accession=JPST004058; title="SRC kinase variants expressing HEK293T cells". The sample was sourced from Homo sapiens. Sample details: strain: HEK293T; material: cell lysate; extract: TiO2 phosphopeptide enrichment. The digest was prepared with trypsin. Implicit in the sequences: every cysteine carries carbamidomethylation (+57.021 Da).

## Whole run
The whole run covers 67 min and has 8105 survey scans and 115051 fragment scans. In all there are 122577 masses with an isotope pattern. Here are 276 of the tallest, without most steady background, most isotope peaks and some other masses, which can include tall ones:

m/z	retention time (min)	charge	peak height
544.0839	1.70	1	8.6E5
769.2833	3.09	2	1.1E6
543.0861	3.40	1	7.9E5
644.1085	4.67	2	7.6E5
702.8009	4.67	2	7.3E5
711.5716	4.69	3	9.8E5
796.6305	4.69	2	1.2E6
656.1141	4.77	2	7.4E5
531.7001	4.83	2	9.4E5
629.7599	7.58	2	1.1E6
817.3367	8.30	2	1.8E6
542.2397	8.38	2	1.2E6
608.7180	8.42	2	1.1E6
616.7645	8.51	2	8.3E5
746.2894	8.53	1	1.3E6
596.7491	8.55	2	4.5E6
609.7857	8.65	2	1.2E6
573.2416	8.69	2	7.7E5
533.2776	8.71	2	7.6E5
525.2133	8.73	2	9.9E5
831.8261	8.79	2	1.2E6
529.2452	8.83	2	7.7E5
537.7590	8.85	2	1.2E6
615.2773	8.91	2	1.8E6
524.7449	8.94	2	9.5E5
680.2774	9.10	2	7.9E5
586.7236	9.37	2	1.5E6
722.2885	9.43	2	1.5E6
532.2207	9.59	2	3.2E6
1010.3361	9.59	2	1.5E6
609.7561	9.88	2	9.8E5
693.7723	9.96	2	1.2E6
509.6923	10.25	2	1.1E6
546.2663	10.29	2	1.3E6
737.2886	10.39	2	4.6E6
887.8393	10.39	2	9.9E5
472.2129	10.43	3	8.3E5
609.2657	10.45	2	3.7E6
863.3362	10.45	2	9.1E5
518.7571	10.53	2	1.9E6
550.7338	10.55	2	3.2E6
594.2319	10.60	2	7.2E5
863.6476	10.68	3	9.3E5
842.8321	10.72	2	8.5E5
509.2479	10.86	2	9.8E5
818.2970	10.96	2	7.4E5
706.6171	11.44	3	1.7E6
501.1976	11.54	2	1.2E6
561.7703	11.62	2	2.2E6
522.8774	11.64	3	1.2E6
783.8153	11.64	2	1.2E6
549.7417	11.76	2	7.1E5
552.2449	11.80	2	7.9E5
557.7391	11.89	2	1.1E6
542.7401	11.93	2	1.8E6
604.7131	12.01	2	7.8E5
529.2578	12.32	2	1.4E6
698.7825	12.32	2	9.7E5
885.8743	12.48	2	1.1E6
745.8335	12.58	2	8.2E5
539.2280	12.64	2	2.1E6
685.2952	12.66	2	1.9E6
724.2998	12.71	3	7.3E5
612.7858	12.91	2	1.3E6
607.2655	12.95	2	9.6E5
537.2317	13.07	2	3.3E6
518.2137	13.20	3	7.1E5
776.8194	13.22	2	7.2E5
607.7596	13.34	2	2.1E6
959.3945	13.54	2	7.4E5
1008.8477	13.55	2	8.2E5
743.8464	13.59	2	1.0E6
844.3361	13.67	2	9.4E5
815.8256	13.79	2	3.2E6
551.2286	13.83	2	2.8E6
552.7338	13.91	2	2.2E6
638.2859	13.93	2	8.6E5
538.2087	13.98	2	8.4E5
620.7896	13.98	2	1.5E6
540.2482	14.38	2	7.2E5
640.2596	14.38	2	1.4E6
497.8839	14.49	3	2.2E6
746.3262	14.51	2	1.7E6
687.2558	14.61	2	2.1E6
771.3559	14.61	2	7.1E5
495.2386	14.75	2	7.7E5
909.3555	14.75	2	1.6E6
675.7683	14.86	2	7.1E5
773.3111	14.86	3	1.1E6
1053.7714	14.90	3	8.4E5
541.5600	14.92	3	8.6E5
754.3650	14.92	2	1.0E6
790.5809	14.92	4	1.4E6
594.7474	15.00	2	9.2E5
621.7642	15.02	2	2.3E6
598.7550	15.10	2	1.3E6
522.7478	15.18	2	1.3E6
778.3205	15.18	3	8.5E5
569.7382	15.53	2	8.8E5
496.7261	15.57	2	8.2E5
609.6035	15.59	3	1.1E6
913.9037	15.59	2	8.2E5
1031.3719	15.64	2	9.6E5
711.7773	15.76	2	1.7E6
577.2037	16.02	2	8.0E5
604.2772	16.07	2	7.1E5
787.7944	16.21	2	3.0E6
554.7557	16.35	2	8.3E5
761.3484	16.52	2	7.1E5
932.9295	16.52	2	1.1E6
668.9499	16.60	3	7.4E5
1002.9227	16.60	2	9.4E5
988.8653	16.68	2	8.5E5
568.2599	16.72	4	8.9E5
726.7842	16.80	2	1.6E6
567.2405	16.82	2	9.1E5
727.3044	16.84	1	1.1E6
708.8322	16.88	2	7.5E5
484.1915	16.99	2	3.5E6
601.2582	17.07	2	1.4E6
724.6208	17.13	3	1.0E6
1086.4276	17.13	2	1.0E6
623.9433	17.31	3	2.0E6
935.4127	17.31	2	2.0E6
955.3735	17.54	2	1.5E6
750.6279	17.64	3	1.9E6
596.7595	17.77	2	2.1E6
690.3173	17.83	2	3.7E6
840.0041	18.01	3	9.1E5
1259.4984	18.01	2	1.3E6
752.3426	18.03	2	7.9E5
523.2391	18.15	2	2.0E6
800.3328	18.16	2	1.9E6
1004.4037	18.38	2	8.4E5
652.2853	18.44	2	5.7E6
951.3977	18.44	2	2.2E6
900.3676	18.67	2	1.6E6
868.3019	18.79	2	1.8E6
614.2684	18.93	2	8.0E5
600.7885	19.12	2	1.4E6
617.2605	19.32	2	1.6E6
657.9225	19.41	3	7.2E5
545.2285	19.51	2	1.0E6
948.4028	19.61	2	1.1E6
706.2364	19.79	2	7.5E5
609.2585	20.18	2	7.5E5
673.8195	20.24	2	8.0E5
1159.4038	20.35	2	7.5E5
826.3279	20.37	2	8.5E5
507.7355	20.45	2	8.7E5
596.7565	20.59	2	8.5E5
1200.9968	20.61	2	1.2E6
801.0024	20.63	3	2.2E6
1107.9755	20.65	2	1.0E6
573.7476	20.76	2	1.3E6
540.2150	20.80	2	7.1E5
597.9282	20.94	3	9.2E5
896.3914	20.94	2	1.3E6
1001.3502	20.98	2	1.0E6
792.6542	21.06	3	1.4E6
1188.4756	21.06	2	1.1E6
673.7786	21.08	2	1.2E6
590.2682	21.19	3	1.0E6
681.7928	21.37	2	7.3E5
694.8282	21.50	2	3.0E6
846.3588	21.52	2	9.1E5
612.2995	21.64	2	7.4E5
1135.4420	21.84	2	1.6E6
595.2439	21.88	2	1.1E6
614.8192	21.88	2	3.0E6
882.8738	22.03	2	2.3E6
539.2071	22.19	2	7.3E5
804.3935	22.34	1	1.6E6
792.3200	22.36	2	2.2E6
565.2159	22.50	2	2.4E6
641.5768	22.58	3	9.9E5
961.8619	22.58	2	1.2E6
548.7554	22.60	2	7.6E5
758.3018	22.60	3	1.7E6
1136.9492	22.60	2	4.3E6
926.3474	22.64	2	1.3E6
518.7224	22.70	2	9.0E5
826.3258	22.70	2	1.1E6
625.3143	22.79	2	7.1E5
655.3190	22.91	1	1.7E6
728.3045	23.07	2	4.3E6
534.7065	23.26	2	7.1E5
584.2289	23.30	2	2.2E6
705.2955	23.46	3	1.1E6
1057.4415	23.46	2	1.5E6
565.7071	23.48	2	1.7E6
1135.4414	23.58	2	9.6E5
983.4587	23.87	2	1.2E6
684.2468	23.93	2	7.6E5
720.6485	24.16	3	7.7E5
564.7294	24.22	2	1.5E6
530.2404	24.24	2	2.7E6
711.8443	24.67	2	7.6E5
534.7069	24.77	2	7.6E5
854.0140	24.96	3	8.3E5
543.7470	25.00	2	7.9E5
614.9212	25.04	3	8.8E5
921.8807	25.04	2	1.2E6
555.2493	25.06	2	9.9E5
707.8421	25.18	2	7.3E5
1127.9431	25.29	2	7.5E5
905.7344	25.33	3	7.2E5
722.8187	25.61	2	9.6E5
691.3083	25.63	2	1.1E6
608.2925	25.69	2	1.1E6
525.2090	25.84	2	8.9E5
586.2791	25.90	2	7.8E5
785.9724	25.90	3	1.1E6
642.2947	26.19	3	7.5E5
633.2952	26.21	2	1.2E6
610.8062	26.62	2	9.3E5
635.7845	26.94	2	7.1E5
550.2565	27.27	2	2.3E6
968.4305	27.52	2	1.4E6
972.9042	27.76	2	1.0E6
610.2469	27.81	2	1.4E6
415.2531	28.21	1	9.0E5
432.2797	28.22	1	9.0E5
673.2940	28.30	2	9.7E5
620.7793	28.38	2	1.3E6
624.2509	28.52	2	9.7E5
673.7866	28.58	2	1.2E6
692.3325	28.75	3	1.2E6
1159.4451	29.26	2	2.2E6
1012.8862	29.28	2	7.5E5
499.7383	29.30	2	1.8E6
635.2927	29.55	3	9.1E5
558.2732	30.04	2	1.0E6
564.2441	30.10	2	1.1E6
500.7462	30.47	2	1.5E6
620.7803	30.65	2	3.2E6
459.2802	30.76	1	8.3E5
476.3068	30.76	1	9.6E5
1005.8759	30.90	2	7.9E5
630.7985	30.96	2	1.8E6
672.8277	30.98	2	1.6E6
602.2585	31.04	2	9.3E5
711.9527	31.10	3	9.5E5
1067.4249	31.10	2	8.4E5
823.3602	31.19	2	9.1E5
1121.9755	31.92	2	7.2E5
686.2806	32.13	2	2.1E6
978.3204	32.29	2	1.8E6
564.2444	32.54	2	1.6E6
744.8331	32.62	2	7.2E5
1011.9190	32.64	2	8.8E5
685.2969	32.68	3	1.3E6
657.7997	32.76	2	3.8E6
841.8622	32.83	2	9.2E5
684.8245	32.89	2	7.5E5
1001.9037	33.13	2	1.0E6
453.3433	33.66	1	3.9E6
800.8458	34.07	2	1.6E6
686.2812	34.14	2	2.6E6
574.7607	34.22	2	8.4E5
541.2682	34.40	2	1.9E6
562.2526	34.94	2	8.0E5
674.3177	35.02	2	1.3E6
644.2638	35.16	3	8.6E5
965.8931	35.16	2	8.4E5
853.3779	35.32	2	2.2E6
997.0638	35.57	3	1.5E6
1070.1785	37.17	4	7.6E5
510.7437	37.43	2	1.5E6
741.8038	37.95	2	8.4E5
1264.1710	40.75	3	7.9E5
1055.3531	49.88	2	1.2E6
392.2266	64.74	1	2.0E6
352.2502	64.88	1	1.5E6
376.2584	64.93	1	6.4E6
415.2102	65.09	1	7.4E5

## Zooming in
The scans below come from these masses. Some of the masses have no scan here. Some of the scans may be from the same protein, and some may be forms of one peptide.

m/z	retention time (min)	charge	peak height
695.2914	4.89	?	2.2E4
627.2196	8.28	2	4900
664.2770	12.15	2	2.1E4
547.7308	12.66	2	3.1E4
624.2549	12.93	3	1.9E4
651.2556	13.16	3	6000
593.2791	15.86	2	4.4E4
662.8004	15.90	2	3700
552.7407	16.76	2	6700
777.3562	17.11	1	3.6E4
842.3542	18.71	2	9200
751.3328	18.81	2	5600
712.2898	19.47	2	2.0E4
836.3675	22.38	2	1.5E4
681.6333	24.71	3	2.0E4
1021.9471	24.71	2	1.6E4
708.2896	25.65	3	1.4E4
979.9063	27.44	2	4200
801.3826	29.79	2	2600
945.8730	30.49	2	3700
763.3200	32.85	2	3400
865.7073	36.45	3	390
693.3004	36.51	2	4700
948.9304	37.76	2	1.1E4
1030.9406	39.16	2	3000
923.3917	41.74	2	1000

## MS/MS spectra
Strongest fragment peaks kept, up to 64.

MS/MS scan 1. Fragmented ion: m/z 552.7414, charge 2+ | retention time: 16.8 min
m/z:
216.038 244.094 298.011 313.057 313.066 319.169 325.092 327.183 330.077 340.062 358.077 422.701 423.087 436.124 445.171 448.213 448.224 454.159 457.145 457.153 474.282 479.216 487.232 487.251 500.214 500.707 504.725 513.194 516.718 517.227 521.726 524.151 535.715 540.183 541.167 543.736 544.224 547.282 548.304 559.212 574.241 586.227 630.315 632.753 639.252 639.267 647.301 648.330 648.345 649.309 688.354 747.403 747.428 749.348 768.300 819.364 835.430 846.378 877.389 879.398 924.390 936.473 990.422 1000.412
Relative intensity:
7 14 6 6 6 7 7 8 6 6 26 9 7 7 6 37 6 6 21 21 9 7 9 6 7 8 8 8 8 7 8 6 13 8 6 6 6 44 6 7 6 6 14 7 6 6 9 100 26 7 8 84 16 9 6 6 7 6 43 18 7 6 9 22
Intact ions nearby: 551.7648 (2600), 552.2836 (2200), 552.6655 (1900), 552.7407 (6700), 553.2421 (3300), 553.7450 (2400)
Match: NY[Phospho]VTVESGR (confidence 0.99)
Source protein: DNA topoisomerase 3-beta-1 (TOP3B, O95985)
Peak labels:
319.169: y3+
448.213: y4+
547.282: y5+
648.330: y6+
747.403: y7+
990.422: y8+
358.077: b2+
457.145: b3+
630.315: y6-H2O+
340.062: b2-H2O+
540.183: b4-H2O+
541.167: b4-NH3+
639.252: b5-H2O+
768.300: b6-H2O+
330.077: a2+
543.736: precursor-H2O++
544.224: precursor-NH3++

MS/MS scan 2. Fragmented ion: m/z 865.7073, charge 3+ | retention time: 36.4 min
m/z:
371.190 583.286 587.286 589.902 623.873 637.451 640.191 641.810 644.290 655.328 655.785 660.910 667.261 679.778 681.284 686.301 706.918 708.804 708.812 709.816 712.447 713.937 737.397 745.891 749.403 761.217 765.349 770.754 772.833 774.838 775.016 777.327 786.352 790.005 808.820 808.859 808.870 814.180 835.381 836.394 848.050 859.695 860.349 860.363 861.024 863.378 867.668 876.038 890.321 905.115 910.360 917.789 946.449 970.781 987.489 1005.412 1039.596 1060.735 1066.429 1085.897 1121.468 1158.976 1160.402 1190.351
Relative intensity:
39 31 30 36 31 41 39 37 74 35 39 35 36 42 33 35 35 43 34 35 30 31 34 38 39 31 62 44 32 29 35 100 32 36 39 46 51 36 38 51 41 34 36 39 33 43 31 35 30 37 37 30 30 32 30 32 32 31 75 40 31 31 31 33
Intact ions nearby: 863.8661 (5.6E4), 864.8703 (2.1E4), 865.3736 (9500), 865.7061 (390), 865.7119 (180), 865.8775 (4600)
Match: SREEDPTLTEEEISAMY[Phospho]SSVNK (confidence 0.40)
Source protein: Phosphoprotein associated with glycosphingolipid-enriched microdomains 1 (PAG1, Q9NWQ8), if the peptide is right
Peak labels:
777.327: y6+
1066.429: y9+
644.290: b11++
708.812: b12++
765.349: b13++
808.870: b14++
835.381: b15-H2O++
1158.976: b20-H2O++

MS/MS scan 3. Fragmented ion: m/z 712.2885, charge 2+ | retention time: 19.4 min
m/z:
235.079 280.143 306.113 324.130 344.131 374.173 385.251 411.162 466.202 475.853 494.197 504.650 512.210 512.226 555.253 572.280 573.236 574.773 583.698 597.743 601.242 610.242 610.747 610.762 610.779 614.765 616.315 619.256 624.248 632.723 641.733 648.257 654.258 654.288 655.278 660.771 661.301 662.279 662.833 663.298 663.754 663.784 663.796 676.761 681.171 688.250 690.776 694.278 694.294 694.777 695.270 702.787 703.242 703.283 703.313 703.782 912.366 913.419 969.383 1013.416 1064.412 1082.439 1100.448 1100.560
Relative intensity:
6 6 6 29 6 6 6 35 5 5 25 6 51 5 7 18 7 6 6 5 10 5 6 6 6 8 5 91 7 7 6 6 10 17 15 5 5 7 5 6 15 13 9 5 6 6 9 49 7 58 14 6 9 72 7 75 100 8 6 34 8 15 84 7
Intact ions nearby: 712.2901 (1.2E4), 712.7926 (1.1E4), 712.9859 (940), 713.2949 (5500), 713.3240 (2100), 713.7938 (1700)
Match: DAHSTPY[Phospho]YYAR (confidence 0.85); DAHSTPYY[Phospho]YAR (confidence 0.05); DAHSTPYYY[Phospho]AR (confidence 0.05)
Positional isomers that this scan does not fully resolve.
Source protein: Gamma-tubulin complex component 3 (TUBGCP3, Q96CW5)
Peak labels (best match):
572.280: y4+
912.366: y6+
1013.416: y7+
1100.448: y8+
619.256: y9++
324.130: b3+
411.162: b4+
512.210: b5+
555.253: y4-NH3+
1082.439: y8-H2O+
610.747: y9-NH3++
494.197: b5-H2O+
663.298: precursor-H3PO4++
703.283: precursor-H2O++
703.782: precursor-NH3++
663.796: precursor-H3PO4++ 13C

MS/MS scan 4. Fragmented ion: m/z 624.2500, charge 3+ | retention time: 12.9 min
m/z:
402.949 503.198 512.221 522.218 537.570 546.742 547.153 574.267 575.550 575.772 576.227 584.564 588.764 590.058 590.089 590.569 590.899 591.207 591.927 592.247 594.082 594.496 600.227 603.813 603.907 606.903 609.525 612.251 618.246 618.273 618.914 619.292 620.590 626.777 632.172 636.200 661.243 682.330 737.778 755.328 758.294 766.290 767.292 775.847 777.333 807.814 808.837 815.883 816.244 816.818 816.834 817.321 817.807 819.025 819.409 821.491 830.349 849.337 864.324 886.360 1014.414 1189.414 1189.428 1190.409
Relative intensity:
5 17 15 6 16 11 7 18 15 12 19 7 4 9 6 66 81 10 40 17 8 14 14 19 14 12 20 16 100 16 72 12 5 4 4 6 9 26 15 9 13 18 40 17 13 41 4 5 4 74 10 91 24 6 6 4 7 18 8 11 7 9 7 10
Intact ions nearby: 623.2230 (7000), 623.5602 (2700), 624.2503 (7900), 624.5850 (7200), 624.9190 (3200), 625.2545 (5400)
Match: THTGERPY[Phospho]PCAECGR (confidence 0.90)
Source protein: Zinc finger protein 771 (ZNF771, Q7L3S4)
Peak labels:
592.247: y5+
849.337: y7+
1189.414: y9+
737.778: y11++
766.290: y12++
816.818: y13++
590.569: y14+++
682.330: b6+
503.198: y4-H2O+
807.814: y13-H2O++
618.246: precursor-H2O+++
590.899: y14+++ 13C
817.321: y13++ 13C
1190.409: y9+ 13C

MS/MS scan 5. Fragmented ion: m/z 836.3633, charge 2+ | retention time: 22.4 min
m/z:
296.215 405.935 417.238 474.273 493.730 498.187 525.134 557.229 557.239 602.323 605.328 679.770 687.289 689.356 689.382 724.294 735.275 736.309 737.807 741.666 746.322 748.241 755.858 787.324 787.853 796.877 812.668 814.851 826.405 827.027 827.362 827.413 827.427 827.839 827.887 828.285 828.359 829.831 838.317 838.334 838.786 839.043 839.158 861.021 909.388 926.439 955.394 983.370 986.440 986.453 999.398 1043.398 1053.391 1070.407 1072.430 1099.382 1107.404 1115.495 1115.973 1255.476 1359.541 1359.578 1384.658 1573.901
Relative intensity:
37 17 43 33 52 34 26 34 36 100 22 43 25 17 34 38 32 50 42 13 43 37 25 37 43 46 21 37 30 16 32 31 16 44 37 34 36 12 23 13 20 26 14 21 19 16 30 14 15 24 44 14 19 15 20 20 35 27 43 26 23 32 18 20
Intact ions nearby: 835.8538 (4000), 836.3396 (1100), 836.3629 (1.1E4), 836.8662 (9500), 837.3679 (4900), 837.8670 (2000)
Match: VTLY[Phospho]ECHSQGEIR (confidence 0.99)
Source protein: Polycomb protein EED (EED, O75530)
Peak labels:
417.238: y3+
474.273: y4+
602.323: y5+
689.356: y6+
826.405: y7+
986.453: y8+
493.730: y8++
1115.495: y9+
679.770: y10++
736.309: y11++
557.239: b4+
983.370: b7+
1070.407: b8+
1255.476: b10+
828.285: b6-H2O+
827.362: precursor-H2O++
827.839: precursor-NH3++
827.413: y7+ 13C

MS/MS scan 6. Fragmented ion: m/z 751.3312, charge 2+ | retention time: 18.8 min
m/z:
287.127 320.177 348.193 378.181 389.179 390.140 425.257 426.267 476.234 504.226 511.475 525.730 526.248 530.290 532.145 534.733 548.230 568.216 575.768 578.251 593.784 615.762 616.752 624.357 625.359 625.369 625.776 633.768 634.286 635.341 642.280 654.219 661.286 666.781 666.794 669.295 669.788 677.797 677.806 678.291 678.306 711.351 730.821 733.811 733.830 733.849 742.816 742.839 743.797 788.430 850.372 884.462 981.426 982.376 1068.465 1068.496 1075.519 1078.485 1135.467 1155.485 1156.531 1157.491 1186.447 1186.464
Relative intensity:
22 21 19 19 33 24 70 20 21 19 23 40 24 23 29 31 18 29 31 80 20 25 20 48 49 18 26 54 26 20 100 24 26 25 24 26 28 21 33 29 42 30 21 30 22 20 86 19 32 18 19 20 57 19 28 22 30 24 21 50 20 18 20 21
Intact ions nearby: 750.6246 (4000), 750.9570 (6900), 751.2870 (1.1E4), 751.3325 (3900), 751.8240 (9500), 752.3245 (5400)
Match: FAQSSNY[Phospho]AQHLR (confidence 0.99)
Source protein: Zinc finger protein 771 (ZNF771, Q7L3S4)
Peak labels:
425.257: y3+
624.357: y5+
981.426: y7+
1068.465: y8+
534.733: y8++
1155.485: y9+
578.251: y9++
642.280: y10++
677.797: y11++
525.730: y8-H2O++
633.768: y10-NH3++
742.816: precursor-NH3++
532.145: SSNY[Phospho] internal

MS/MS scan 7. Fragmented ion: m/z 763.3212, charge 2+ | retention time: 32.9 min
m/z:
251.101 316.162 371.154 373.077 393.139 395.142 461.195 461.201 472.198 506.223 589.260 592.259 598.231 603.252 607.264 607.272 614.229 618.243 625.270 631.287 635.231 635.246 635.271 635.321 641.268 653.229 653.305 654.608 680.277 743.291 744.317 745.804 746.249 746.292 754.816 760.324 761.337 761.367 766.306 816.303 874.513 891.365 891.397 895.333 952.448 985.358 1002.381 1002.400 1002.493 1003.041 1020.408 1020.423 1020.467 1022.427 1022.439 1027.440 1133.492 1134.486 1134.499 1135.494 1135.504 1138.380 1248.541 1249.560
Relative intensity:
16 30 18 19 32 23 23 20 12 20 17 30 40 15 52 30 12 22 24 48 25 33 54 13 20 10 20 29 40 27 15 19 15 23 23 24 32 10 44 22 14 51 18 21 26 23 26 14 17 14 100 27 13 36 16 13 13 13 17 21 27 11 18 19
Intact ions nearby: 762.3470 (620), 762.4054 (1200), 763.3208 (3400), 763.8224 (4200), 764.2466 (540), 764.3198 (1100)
Match: YDNLEMEY[Phospho]LQK (confidence 0.99)
Source protein: Nuclear pore complex protein Nup133 (NUP133, Q8WUM0)
Peak labels:
631.287: y4+
760.324: y5+
891.365: y6+
1020.408: y7+
1133.492: y8+
393.139: b3+
506.223: b4+
635.271: b5+
766.306: b6+
1138.380: b8+
1002.400: y7-H2O+
618.243: b5-NH3+
251.101: a2+
607.272: a5+
1134.486: y8+ 13C
1134.499: y8+ 13C
1135.494: y8+ 13C2

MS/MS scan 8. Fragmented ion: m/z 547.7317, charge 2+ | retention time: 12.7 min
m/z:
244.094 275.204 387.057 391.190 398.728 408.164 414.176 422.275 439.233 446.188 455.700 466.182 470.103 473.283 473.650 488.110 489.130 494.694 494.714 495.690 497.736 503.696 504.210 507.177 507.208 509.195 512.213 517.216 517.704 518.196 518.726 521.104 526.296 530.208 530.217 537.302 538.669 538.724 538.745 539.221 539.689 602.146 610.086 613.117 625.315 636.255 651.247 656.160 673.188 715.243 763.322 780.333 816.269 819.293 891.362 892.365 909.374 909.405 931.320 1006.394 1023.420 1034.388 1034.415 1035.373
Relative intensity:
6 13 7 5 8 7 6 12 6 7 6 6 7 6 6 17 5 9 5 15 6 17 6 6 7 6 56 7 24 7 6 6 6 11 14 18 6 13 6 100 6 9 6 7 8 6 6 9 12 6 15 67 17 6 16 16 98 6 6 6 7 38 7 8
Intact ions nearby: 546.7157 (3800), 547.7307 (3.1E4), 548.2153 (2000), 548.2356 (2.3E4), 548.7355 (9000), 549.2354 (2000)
Match: ANEY[Phospho]DFKK (confidence 0.99)
Source protein: Nuclear pore complex protein Nup133 (NUP133, Q8WUM0)
Peak labels:
275.204: y2+
422.275: y3+
537.302: y4+
780.333: y5+
909.374: y6+
1023.420: y7+
512.213: y7++
673.188: b5+
891.362: y6-H2O+
446.188: y6-H2O++
1006.394: y7-NH3+
503.696: y7-NH3++
656.160: b5-NH3+
931.320: b7-NH3+
538.724: precursor-H2O++
539.221: precursor-NH3++
244.094: NE internal
488.110: EY[Phospho]D internal
602.146: NEY[Phospho]D internal
892.365: y6-H2O+ 13C

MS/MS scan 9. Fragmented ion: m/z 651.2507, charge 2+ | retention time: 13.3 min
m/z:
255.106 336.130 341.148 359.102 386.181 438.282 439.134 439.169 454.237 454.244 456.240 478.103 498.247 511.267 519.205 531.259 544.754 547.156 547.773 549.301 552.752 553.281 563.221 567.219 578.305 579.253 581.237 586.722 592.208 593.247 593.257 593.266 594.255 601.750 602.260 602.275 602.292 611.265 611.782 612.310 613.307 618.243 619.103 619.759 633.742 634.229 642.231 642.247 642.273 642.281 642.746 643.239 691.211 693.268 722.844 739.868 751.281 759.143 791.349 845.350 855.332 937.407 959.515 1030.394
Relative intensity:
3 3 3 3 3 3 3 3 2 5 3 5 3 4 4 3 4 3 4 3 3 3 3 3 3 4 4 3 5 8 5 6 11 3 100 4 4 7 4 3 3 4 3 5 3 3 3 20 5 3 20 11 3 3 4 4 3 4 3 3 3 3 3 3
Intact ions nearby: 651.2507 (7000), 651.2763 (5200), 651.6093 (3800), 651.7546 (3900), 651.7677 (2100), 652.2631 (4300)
Match: RDS[Phospho]LGTY[Phospho]SSR (confidence 0.90)
Source protein: 182 kDa tankyrase-1-binding protein (TNKS1BP1, Q9C0C2)
Peak labels:
592.208: y4+
693.268: y5+
439.134: b3+
845.350: y7-H2O+
255.106: b2-NH3+
454.244: b4-H3PO4+
511.267: b5-H3PO4+
612.310: b6-H3PO4+
855.332: b7-H3PO4+
602.260: precursor-H3PO4++
642.247: precursor-H2O++
642.746: precursor-NH3++

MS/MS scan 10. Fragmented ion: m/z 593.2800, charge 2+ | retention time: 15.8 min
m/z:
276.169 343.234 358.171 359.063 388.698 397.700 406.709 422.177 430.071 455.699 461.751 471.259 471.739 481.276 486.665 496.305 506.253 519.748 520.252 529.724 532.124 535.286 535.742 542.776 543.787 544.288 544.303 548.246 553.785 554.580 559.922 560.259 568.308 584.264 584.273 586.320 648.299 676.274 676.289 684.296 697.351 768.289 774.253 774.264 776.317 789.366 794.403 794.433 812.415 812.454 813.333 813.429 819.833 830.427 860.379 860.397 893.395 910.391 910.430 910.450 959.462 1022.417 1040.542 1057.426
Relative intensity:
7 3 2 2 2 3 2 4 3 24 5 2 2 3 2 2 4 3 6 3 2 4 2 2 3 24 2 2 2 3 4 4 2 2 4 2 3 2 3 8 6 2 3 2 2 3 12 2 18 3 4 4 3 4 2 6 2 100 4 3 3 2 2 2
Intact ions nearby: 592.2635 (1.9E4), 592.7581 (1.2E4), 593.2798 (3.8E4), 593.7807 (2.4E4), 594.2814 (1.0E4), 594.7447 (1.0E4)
Match: FKPESSS[Phospho]PVK (confidence 0.70); FKPESS[Phospho]SPVK (confidence 0.15); FKPES[Phospho]SSPVK (confidence 0.10)
Positional isomers that this scan does not fully resolve.
Source protein: Membrane-associated guanylate kinase, WW and PDZ domain-containing protein 3 (MAGI3, Q5TCQ9)
Peak labels (best match):
343.234: y3+
684.296: y6+
813.333: y7+
910.391: y8+
455.699: y8++
519.748: y9++
276.169: b2+
586.320: y6-H3PO4+
812.415: y8-H3PO4+
406.709: y8-H3PO4++
1022.417: b9-NH3+
544.288: precursor-H3PO4++
584.273: precursor-H2O++

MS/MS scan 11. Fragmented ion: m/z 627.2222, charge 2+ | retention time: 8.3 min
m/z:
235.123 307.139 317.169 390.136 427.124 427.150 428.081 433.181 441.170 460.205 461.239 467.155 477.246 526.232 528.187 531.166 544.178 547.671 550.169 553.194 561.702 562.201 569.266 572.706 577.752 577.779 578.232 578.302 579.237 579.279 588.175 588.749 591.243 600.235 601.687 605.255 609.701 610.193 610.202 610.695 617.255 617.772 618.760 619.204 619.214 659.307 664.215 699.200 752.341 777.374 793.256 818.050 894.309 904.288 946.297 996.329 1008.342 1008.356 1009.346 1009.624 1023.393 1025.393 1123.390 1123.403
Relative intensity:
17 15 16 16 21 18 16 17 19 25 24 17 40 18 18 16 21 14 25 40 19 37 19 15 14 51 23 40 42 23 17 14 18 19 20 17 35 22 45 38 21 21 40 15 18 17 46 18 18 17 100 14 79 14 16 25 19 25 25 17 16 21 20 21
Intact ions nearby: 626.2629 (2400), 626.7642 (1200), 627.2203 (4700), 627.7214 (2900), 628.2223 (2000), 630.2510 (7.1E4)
Match: MNNTENCY[Phospho]K (confidence 0.99)
Source protein: Gamma-tubulin complex component 3 (TUBGCP3, Q96CW5)
Peak labels:
390.136: y2+
550.169: y3+
664.215: y4+
793.256: y5+
894.309: y6+
1008.342: y7+
561.702: y8++
553.194: y8-NH3++
578.232: precursor-H3PO4++

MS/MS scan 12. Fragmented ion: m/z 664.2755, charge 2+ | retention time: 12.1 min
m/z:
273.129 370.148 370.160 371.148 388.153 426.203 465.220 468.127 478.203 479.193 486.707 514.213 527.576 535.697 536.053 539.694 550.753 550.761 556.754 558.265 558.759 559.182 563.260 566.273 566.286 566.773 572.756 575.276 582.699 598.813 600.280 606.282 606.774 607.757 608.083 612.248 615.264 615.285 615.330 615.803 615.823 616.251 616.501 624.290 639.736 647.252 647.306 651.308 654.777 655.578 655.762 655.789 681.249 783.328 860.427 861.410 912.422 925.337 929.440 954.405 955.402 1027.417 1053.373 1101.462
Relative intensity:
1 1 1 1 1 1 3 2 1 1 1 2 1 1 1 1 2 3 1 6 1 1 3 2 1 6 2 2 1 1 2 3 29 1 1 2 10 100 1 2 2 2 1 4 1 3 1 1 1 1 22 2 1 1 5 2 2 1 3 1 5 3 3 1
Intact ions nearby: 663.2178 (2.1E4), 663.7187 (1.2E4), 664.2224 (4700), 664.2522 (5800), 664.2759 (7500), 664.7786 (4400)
Match: NWS[Phospho]GRGEGEQK (confidence 0.99)
Source protein: Telomerase-binding protein EST1A (SMG6, Q86US8)
Peak labels:
860.427: y8+
1027.417: y9+
514.213: y9++
468.127: b3+
681.249: b5+
1053.373: b9+
929.440: y9-H3PO4+
465.220: y9-H3PO4++
558.265: y10-H3PO4++
370.148: b3-H3PO4+
955.402: b9-H3PO4+
478.203: b9-H3PO4++
615.285: precursor-H3PO4++
655.762: precursor-NH3++

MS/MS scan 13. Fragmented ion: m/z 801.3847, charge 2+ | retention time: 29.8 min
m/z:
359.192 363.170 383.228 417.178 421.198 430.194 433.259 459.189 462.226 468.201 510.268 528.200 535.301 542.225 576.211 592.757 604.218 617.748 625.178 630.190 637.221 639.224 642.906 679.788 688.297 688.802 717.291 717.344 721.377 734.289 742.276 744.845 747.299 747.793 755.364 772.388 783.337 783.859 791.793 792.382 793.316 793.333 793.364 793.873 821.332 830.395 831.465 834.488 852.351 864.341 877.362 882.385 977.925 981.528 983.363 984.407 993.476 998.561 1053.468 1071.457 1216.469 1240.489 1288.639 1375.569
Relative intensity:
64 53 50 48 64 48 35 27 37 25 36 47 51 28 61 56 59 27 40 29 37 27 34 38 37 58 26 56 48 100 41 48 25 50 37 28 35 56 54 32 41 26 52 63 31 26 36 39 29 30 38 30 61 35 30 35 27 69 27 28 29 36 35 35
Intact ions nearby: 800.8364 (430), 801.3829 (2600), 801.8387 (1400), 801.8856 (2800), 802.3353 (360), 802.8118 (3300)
Match: IISSNQELIY[Phospho]EGR (confidence 0.90)
Source protein: Serine/threonine-protein kinase TBK1 (TBK1, Q9UHD2)
Peak labels:
604.218: y4+
717.291: y5+
830.395: y6+
1375.569: y11+
688.297: y11++
744.845: y12++
772.388: b7+
998.561: b9+
592.757: y9-NH3++
679.788: y11-NH3++
383.228: b4-H2O+
755.364: b7-NH3+
981.528: b9-NH3+
792.382: precursor-H2O++
417.178: SSNQ internal
459.189: SNQE internal
688.802: y11++ 13C

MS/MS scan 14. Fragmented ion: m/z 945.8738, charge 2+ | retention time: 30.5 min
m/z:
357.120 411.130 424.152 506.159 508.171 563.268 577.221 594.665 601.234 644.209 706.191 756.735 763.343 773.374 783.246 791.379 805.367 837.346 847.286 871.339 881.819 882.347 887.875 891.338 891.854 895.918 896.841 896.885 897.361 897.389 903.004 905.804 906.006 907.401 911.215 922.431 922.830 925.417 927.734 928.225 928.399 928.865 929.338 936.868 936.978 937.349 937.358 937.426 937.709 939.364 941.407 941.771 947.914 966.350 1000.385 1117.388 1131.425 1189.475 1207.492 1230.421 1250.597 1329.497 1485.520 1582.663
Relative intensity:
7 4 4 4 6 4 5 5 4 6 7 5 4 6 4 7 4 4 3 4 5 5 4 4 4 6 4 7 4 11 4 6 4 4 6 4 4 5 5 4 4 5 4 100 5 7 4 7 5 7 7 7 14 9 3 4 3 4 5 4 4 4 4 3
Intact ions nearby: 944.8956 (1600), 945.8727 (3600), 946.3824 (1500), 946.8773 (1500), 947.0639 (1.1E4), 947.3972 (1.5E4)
Match: ERY[Phospho]DNLEMEY[Phospho]LQK (confidence 0.30)
Source protein: Nuclear pore complex protein Nup133 (NUP133, Q8WUM0), if the peptide is right
Peak labels:
644.209: b4+
871.339: b6+
1000.385: b7+
1131.425: b8+
896.885: precursor-H3PO4++
936.868: precursor-H2O++
937.358: precursor-NH3++
897.389: precursor-H3PO4++ 13C

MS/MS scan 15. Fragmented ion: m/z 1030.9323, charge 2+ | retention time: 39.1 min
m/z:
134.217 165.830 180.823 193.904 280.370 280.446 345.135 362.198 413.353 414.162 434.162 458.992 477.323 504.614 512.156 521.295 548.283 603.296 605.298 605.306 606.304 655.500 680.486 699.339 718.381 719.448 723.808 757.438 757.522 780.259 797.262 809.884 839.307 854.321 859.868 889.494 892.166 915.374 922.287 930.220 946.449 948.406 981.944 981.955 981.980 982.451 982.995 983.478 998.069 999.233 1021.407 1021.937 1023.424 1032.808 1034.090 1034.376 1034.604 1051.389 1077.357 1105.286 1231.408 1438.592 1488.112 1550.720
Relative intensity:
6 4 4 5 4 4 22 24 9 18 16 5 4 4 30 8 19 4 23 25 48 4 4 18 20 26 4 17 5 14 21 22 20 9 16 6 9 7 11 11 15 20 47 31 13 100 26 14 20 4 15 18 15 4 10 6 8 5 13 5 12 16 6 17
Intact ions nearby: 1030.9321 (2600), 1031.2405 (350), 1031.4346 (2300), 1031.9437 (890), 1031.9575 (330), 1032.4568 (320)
Match: DTQS[Phospho]PSTCSEGLLGWSQK (confidence 0.80); DTQSPSTCS[Phospho]EGLLGWSQK (confidence 0.05)
Positional isomers that this scan does not fully resolve.
Source protein: 182 kDa tankyrase-1-binding protein (TNKS1BP1, Q9C0C2)
Peak labels (best match):
362.198: y3+
548.283: y4+
605.306: y5+
718.381: y6+
345.135: b3+
797.262: b7+
809.884: y15-H3PO4++
414.162: b4-H3PO4+
981.944: precursor-H3PO4++
1021.937: precursor-H2O++
982.451: precursor-H3PO4++ 13C

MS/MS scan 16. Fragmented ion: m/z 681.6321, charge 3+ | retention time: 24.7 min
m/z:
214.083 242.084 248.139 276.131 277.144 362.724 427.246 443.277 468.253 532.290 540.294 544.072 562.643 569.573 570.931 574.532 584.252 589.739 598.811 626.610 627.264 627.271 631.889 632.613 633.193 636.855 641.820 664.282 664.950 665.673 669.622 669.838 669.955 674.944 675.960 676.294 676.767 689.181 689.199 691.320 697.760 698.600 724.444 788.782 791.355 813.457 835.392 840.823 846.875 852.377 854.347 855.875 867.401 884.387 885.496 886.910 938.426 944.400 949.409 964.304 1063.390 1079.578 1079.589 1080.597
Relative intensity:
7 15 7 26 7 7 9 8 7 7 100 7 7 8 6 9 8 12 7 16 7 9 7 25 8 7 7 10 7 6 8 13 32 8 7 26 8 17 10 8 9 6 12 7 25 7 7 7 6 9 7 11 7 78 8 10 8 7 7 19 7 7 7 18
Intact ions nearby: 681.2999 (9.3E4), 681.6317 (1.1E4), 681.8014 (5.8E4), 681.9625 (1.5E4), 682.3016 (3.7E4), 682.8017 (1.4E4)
Match: FQGEY[Phospho]GSDPEERPPNLK (confidence 0.85)
Source protein: U3 small nucleolar RNA-associated protein 25 homolog (UTP25, Q68CQ4)
Peak labels:
724.444: y6+
362.724: y6++
427.246: y7++
1079.589: y9+
540.294: y9++
669.838: y12++
791.355: y13++
855.875: y14++
884.387: y15++
632.613: y16+++
276.131: b2+
964.304: b8+
846.875: y14-H2O++
248.139: a2+
675.960: precursor-NH3+++

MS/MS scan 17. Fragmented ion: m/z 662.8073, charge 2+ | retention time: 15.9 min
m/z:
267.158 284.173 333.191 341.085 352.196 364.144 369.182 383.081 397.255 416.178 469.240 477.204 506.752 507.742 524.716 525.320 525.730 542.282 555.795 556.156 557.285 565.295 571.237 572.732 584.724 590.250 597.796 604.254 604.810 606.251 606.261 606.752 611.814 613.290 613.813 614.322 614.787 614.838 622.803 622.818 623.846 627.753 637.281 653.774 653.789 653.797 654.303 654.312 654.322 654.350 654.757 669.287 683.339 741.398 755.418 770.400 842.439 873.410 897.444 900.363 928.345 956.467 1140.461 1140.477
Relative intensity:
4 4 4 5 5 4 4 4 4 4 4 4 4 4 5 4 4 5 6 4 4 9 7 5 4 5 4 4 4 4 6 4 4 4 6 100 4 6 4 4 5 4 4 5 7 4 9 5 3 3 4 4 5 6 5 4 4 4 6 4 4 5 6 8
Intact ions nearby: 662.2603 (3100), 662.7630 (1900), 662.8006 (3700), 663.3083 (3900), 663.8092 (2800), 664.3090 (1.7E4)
Match: LAY[Phospho]NEEQIHK (confidence 0.90)
Source protein: Serine/threonine-protein kinase TBK1 (TBK1, Q9UHD2)
Peak labels:
284.173: y2+
397.255: y3+
525.320: y4+
654.350: y5+
897.444: y7+
1140.477: y8+
606.261: y9++
928.345: b7+
613.813: precursor-H3PO4++
653.797: precursor-H2O++

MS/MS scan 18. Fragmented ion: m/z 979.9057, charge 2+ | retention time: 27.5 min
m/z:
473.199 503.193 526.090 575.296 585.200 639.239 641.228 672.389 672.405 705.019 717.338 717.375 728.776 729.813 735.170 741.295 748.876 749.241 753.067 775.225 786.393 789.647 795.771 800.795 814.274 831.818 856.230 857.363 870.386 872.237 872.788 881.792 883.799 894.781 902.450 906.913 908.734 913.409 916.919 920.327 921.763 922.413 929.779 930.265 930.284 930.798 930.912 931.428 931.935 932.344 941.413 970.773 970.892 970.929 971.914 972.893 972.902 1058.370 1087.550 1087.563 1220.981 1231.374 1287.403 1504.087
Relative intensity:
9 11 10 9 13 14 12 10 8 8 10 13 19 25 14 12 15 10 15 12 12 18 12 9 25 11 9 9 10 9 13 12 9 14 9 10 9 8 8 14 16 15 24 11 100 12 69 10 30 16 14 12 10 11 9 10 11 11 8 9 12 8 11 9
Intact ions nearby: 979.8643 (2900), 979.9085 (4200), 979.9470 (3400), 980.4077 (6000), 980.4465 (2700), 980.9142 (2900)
Match: DNWSSS[Phospho]DGKDDPIEVSK (confidence 0.40); DNWSS[Phospho]SDGKDDPIEVSK (confidence 0.30); DNWS[Phospho]SSDGKDDPIEVSK (confidence 0.15)
Positional isomers that this scan does not fully resolve.
Source protein: Nuclear pore complex protein Nup133 (NUP133, Q8WUM0)
Peak labels (best match):
672.389: y6+
902.450: y8+
1087.563: y10+
503.193: b4+
872.237: b7+
1287.403: b11+
930.912: precursor-H3PO4++
970.892: precursor-H2O++

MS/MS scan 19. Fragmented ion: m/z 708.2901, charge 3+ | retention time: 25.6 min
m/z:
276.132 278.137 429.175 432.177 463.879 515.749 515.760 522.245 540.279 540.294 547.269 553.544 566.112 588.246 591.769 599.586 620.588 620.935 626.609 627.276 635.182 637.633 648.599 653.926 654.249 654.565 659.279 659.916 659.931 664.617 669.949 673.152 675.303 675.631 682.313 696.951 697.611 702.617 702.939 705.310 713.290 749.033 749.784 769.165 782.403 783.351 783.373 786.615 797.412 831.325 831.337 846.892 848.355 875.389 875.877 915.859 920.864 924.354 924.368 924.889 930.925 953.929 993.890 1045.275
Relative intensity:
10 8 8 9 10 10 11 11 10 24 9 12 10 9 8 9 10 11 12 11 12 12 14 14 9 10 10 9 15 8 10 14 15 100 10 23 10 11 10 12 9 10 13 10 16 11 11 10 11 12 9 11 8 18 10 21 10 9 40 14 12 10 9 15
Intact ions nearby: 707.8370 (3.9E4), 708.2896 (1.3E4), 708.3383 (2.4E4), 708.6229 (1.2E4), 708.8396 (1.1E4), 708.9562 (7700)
Against scan 16, this peptide measures about 79.97 Da heavier. Shared peaks include that scan's b2+ and y9++. Moved by the same mass, divided by the ion's charge: scan 16's y13++ to 831.337, y15++ to 924.368.
Match: FQGEY[Phospho]GS[Phospho]DPEERPPNLK (confidence 0.60)
Source protein: U3 small nucleolar RNA-associated protein 25 homolog (UTP25, Q68CQ4), if the peptide is right
Peak labels:
540.294: y9++
831.337: y13++
924.368: y15++
276.132: b2+
875.389: y15-H3PO4++
915.859: y15-NH3++
675.631: precursor-H3PO4+++
702.617: precursor-NH3+++

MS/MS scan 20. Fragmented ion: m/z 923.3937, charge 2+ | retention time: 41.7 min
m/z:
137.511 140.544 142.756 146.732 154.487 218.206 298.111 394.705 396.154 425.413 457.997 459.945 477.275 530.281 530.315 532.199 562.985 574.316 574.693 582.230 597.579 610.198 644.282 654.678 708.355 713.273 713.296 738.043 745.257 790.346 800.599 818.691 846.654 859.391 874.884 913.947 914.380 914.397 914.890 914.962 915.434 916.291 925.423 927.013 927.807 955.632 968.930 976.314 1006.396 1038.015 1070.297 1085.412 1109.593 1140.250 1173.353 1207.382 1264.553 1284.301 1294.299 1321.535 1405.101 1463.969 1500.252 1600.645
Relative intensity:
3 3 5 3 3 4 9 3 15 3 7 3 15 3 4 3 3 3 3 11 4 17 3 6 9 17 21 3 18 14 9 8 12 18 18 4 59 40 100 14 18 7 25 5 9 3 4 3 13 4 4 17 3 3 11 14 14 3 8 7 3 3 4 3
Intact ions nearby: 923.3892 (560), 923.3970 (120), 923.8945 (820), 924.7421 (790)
Match: EHEWMY[Phospho]TEALESLK (confidence 0.65); EHEWMYTEALES[Phospho]LK (confidence 0.20)
Positional isomers that this scan does not fully resolve.
Source protein: SWI/SNF-related matrix-associated actin-dependent regulator of chromatin subfamily A containing DEAD/H box 1 (SMARCAD1, Q9H4L7)
Peak labels (best match):
1264.553: y10+
790.346: y12++
396.154: b3+
582.230: b4+
713.273: b5+
914.380: precursor-H2O++
914.890: precursor-NH3++

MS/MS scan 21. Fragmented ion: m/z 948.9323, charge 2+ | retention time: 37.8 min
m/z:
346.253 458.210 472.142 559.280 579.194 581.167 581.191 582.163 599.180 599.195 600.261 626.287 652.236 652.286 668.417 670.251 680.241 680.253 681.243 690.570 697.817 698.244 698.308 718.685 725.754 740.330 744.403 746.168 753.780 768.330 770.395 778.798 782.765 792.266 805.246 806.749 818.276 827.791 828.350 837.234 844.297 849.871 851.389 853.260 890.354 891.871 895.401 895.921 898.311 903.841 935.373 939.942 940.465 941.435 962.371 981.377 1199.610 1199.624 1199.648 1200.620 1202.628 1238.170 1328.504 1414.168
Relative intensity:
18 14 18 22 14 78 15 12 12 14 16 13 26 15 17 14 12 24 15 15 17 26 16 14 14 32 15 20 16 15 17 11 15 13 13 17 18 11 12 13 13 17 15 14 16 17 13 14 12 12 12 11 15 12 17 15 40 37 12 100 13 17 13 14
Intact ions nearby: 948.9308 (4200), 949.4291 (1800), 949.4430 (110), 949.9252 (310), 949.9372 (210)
Match: EPEY[Phospho]VPWTATSGPGGIR (confidence 0.90)
Source protein: Nuclear pore complex protein Nup133 (NUP133, Q8WUM0)
Peak labels:
744.403: y8+
1199.610: y12+
599.180: b4+
698.244: b5+
981.377: b7+
581.167: b4-H2O+
680.241: b5-H2O+
670.251: a5+

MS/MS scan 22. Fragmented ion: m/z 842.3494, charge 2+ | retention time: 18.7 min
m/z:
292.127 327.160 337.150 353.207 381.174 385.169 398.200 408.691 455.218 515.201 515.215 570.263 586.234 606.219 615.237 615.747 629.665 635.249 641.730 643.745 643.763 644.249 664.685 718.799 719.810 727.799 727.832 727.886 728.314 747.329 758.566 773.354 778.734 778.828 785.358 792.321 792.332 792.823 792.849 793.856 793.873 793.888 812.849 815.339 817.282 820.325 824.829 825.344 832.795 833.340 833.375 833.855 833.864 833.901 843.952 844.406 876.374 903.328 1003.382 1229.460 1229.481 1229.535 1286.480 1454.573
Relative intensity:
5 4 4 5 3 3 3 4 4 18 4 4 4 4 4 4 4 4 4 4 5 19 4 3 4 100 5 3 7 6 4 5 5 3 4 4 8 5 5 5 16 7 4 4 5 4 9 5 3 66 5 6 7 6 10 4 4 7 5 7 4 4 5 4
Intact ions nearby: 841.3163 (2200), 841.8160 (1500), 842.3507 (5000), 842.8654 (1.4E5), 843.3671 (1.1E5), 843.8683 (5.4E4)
Match: QTPAGPETEEEPY[Phospho]R (confidence 0.99)
Source protein: Metaxin-1 (MTX1, Q13505)
Peak labels:
515.201: y3+
644.249: y4+
1003.382: y7+
1229.481: y9+
615.237: y9++
1286.480: y10+
643.745: y10++
1454.573: y12+
727.799: y12++
327.160: b3+
398.200: b4+
455.218: b5+
606.219: y9-H2O++
635.249: y10-NH3++
718.799: y12-H2O++
381.174: b4-NH3+
833.340: precursor-H2O++
385.169: GPET internal
586.234: PETEE internal

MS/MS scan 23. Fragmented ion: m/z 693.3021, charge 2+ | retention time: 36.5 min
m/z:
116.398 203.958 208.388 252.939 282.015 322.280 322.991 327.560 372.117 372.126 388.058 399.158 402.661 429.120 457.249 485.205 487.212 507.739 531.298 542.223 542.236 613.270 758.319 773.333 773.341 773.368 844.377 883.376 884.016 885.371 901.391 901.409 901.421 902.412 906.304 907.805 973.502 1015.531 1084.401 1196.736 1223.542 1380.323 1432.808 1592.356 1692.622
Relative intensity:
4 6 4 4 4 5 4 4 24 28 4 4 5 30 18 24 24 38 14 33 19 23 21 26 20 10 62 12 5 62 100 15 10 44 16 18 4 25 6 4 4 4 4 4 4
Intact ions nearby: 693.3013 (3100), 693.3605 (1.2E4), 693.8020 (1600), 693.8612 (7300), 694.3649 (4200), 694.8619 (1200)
Match: not identified

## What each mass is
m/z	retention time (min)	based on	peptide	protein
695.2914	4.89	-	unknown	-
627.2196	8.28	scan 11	MNNTENCY[Phospho]K	TUBGCP3
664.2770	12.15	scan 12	NWS[Phospho]GRGEGEQK	SMG6
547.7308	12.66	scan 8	ANEY[Phospho]DFKK	NUP133
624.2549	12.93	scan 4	THTGERPY[Phospho]PCAECGR	ZNF771
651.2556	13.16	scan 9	RDS[Phospho]LGTY[Phospho]SSR	TNKS1BP1
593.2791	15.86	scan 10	FKPESSS[Phospho]PVK (site uncertain)	MAGI3
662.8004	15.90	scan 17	LAY[Phospho]NEEQIHK	TBK1
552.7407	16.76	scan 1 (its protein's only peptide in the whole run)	NY[Phospho]VTVESGR	TOP3B (rests on one peptide)
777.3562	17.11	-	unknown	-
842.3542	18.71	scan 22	QTPAGPETEEEPY[Phospho]R	MTX1
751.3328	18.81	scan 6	FAQSSNY[Phospho]AQHLR	ZNF771
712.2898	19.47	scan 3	DAHSTPY[Phospho]YYAR (site uncertain)	TUBGCP3
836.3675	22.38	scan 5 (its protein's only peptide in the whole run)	VTLY[Phospho]ECHSQGEIR	EED (rests on one peptide)
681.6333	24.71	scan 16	FQGEY[Phospho]GSDPEERPPNLK	UTP25
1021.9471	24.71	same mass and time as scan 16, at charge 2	FQGEY[Phospho]GSDPEERPPNLK	UTP25
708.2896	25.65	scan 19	FQGEY[Phospho]GS[Phospho]DPEERPPNLK (uncertain)	UTP25, if the peptide is right
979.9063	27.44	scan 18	DNWSSS[Phospho]DGKDDPIEVSK (site uncertain)	NUP133
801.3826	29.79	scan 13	IISSNQELIY[Phospho]EGR	TBK1
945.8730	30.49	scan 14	ERY[Phospho]DNLEMEY[Phospho]LQK (only a guess)	NUP133, if the peptide is right
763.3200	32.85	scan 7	YDNLEMEY[Phospho]LQK	NUP133
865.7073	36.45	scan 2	SREEDPTLTEEEISAMY[Phospho]SSVNK (only a guess)	PAG1, if the peptide is right
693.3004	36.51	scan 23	unknown	-
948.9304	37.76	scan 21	EPEY[Phospho]VPWTATSGPGGIR	NUP133
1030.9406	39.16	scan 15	DTQS[Phospho]PSTCSEGLLGWSQK (site uncertain)	TNKS1BP1
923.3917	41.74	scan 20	EHEWMY[Phospho]TEALESLK (site uncertain)	SMARCAD1

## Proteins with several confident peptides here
- Scans 3 and 11: 2 peptides of Gamma-tubulin complex component 3 (TUBGCP3, Q96CW5). These scans cover residues 125-135 and 268-276 of its 907 residues.
- Scans 4 and 6: 2 peptides of Zinc finger protein 771 (ZNF771, Q7L3S4). These scans cover residues 156-167 and 252-266 of its 317 residues.
- Scans 7, 8, 18 and 21: 4 peptides of Nuclear pore complex protein Nup133 (NUP133, Q8WUM0). These scans cover residues 759-775, 832-842, 1043-1050 and 1081-1097 of its 1156 residues. Scan 14 may belong here too.
- Scans 9 and 15: 2 peptides of 182 kDa tankyrase-1-binding protein (TNKS1BP1, Q9C0C2). These scans cover residues 709-726 and 870-879 of its 1729 residues.
- Scans 13 and 17: 2 peptides of Serine/threonine-protein kinase TBK1 (TBK1, Q9UHD2). These scans cover residues 345-357 and 575-584 of its 729 residues.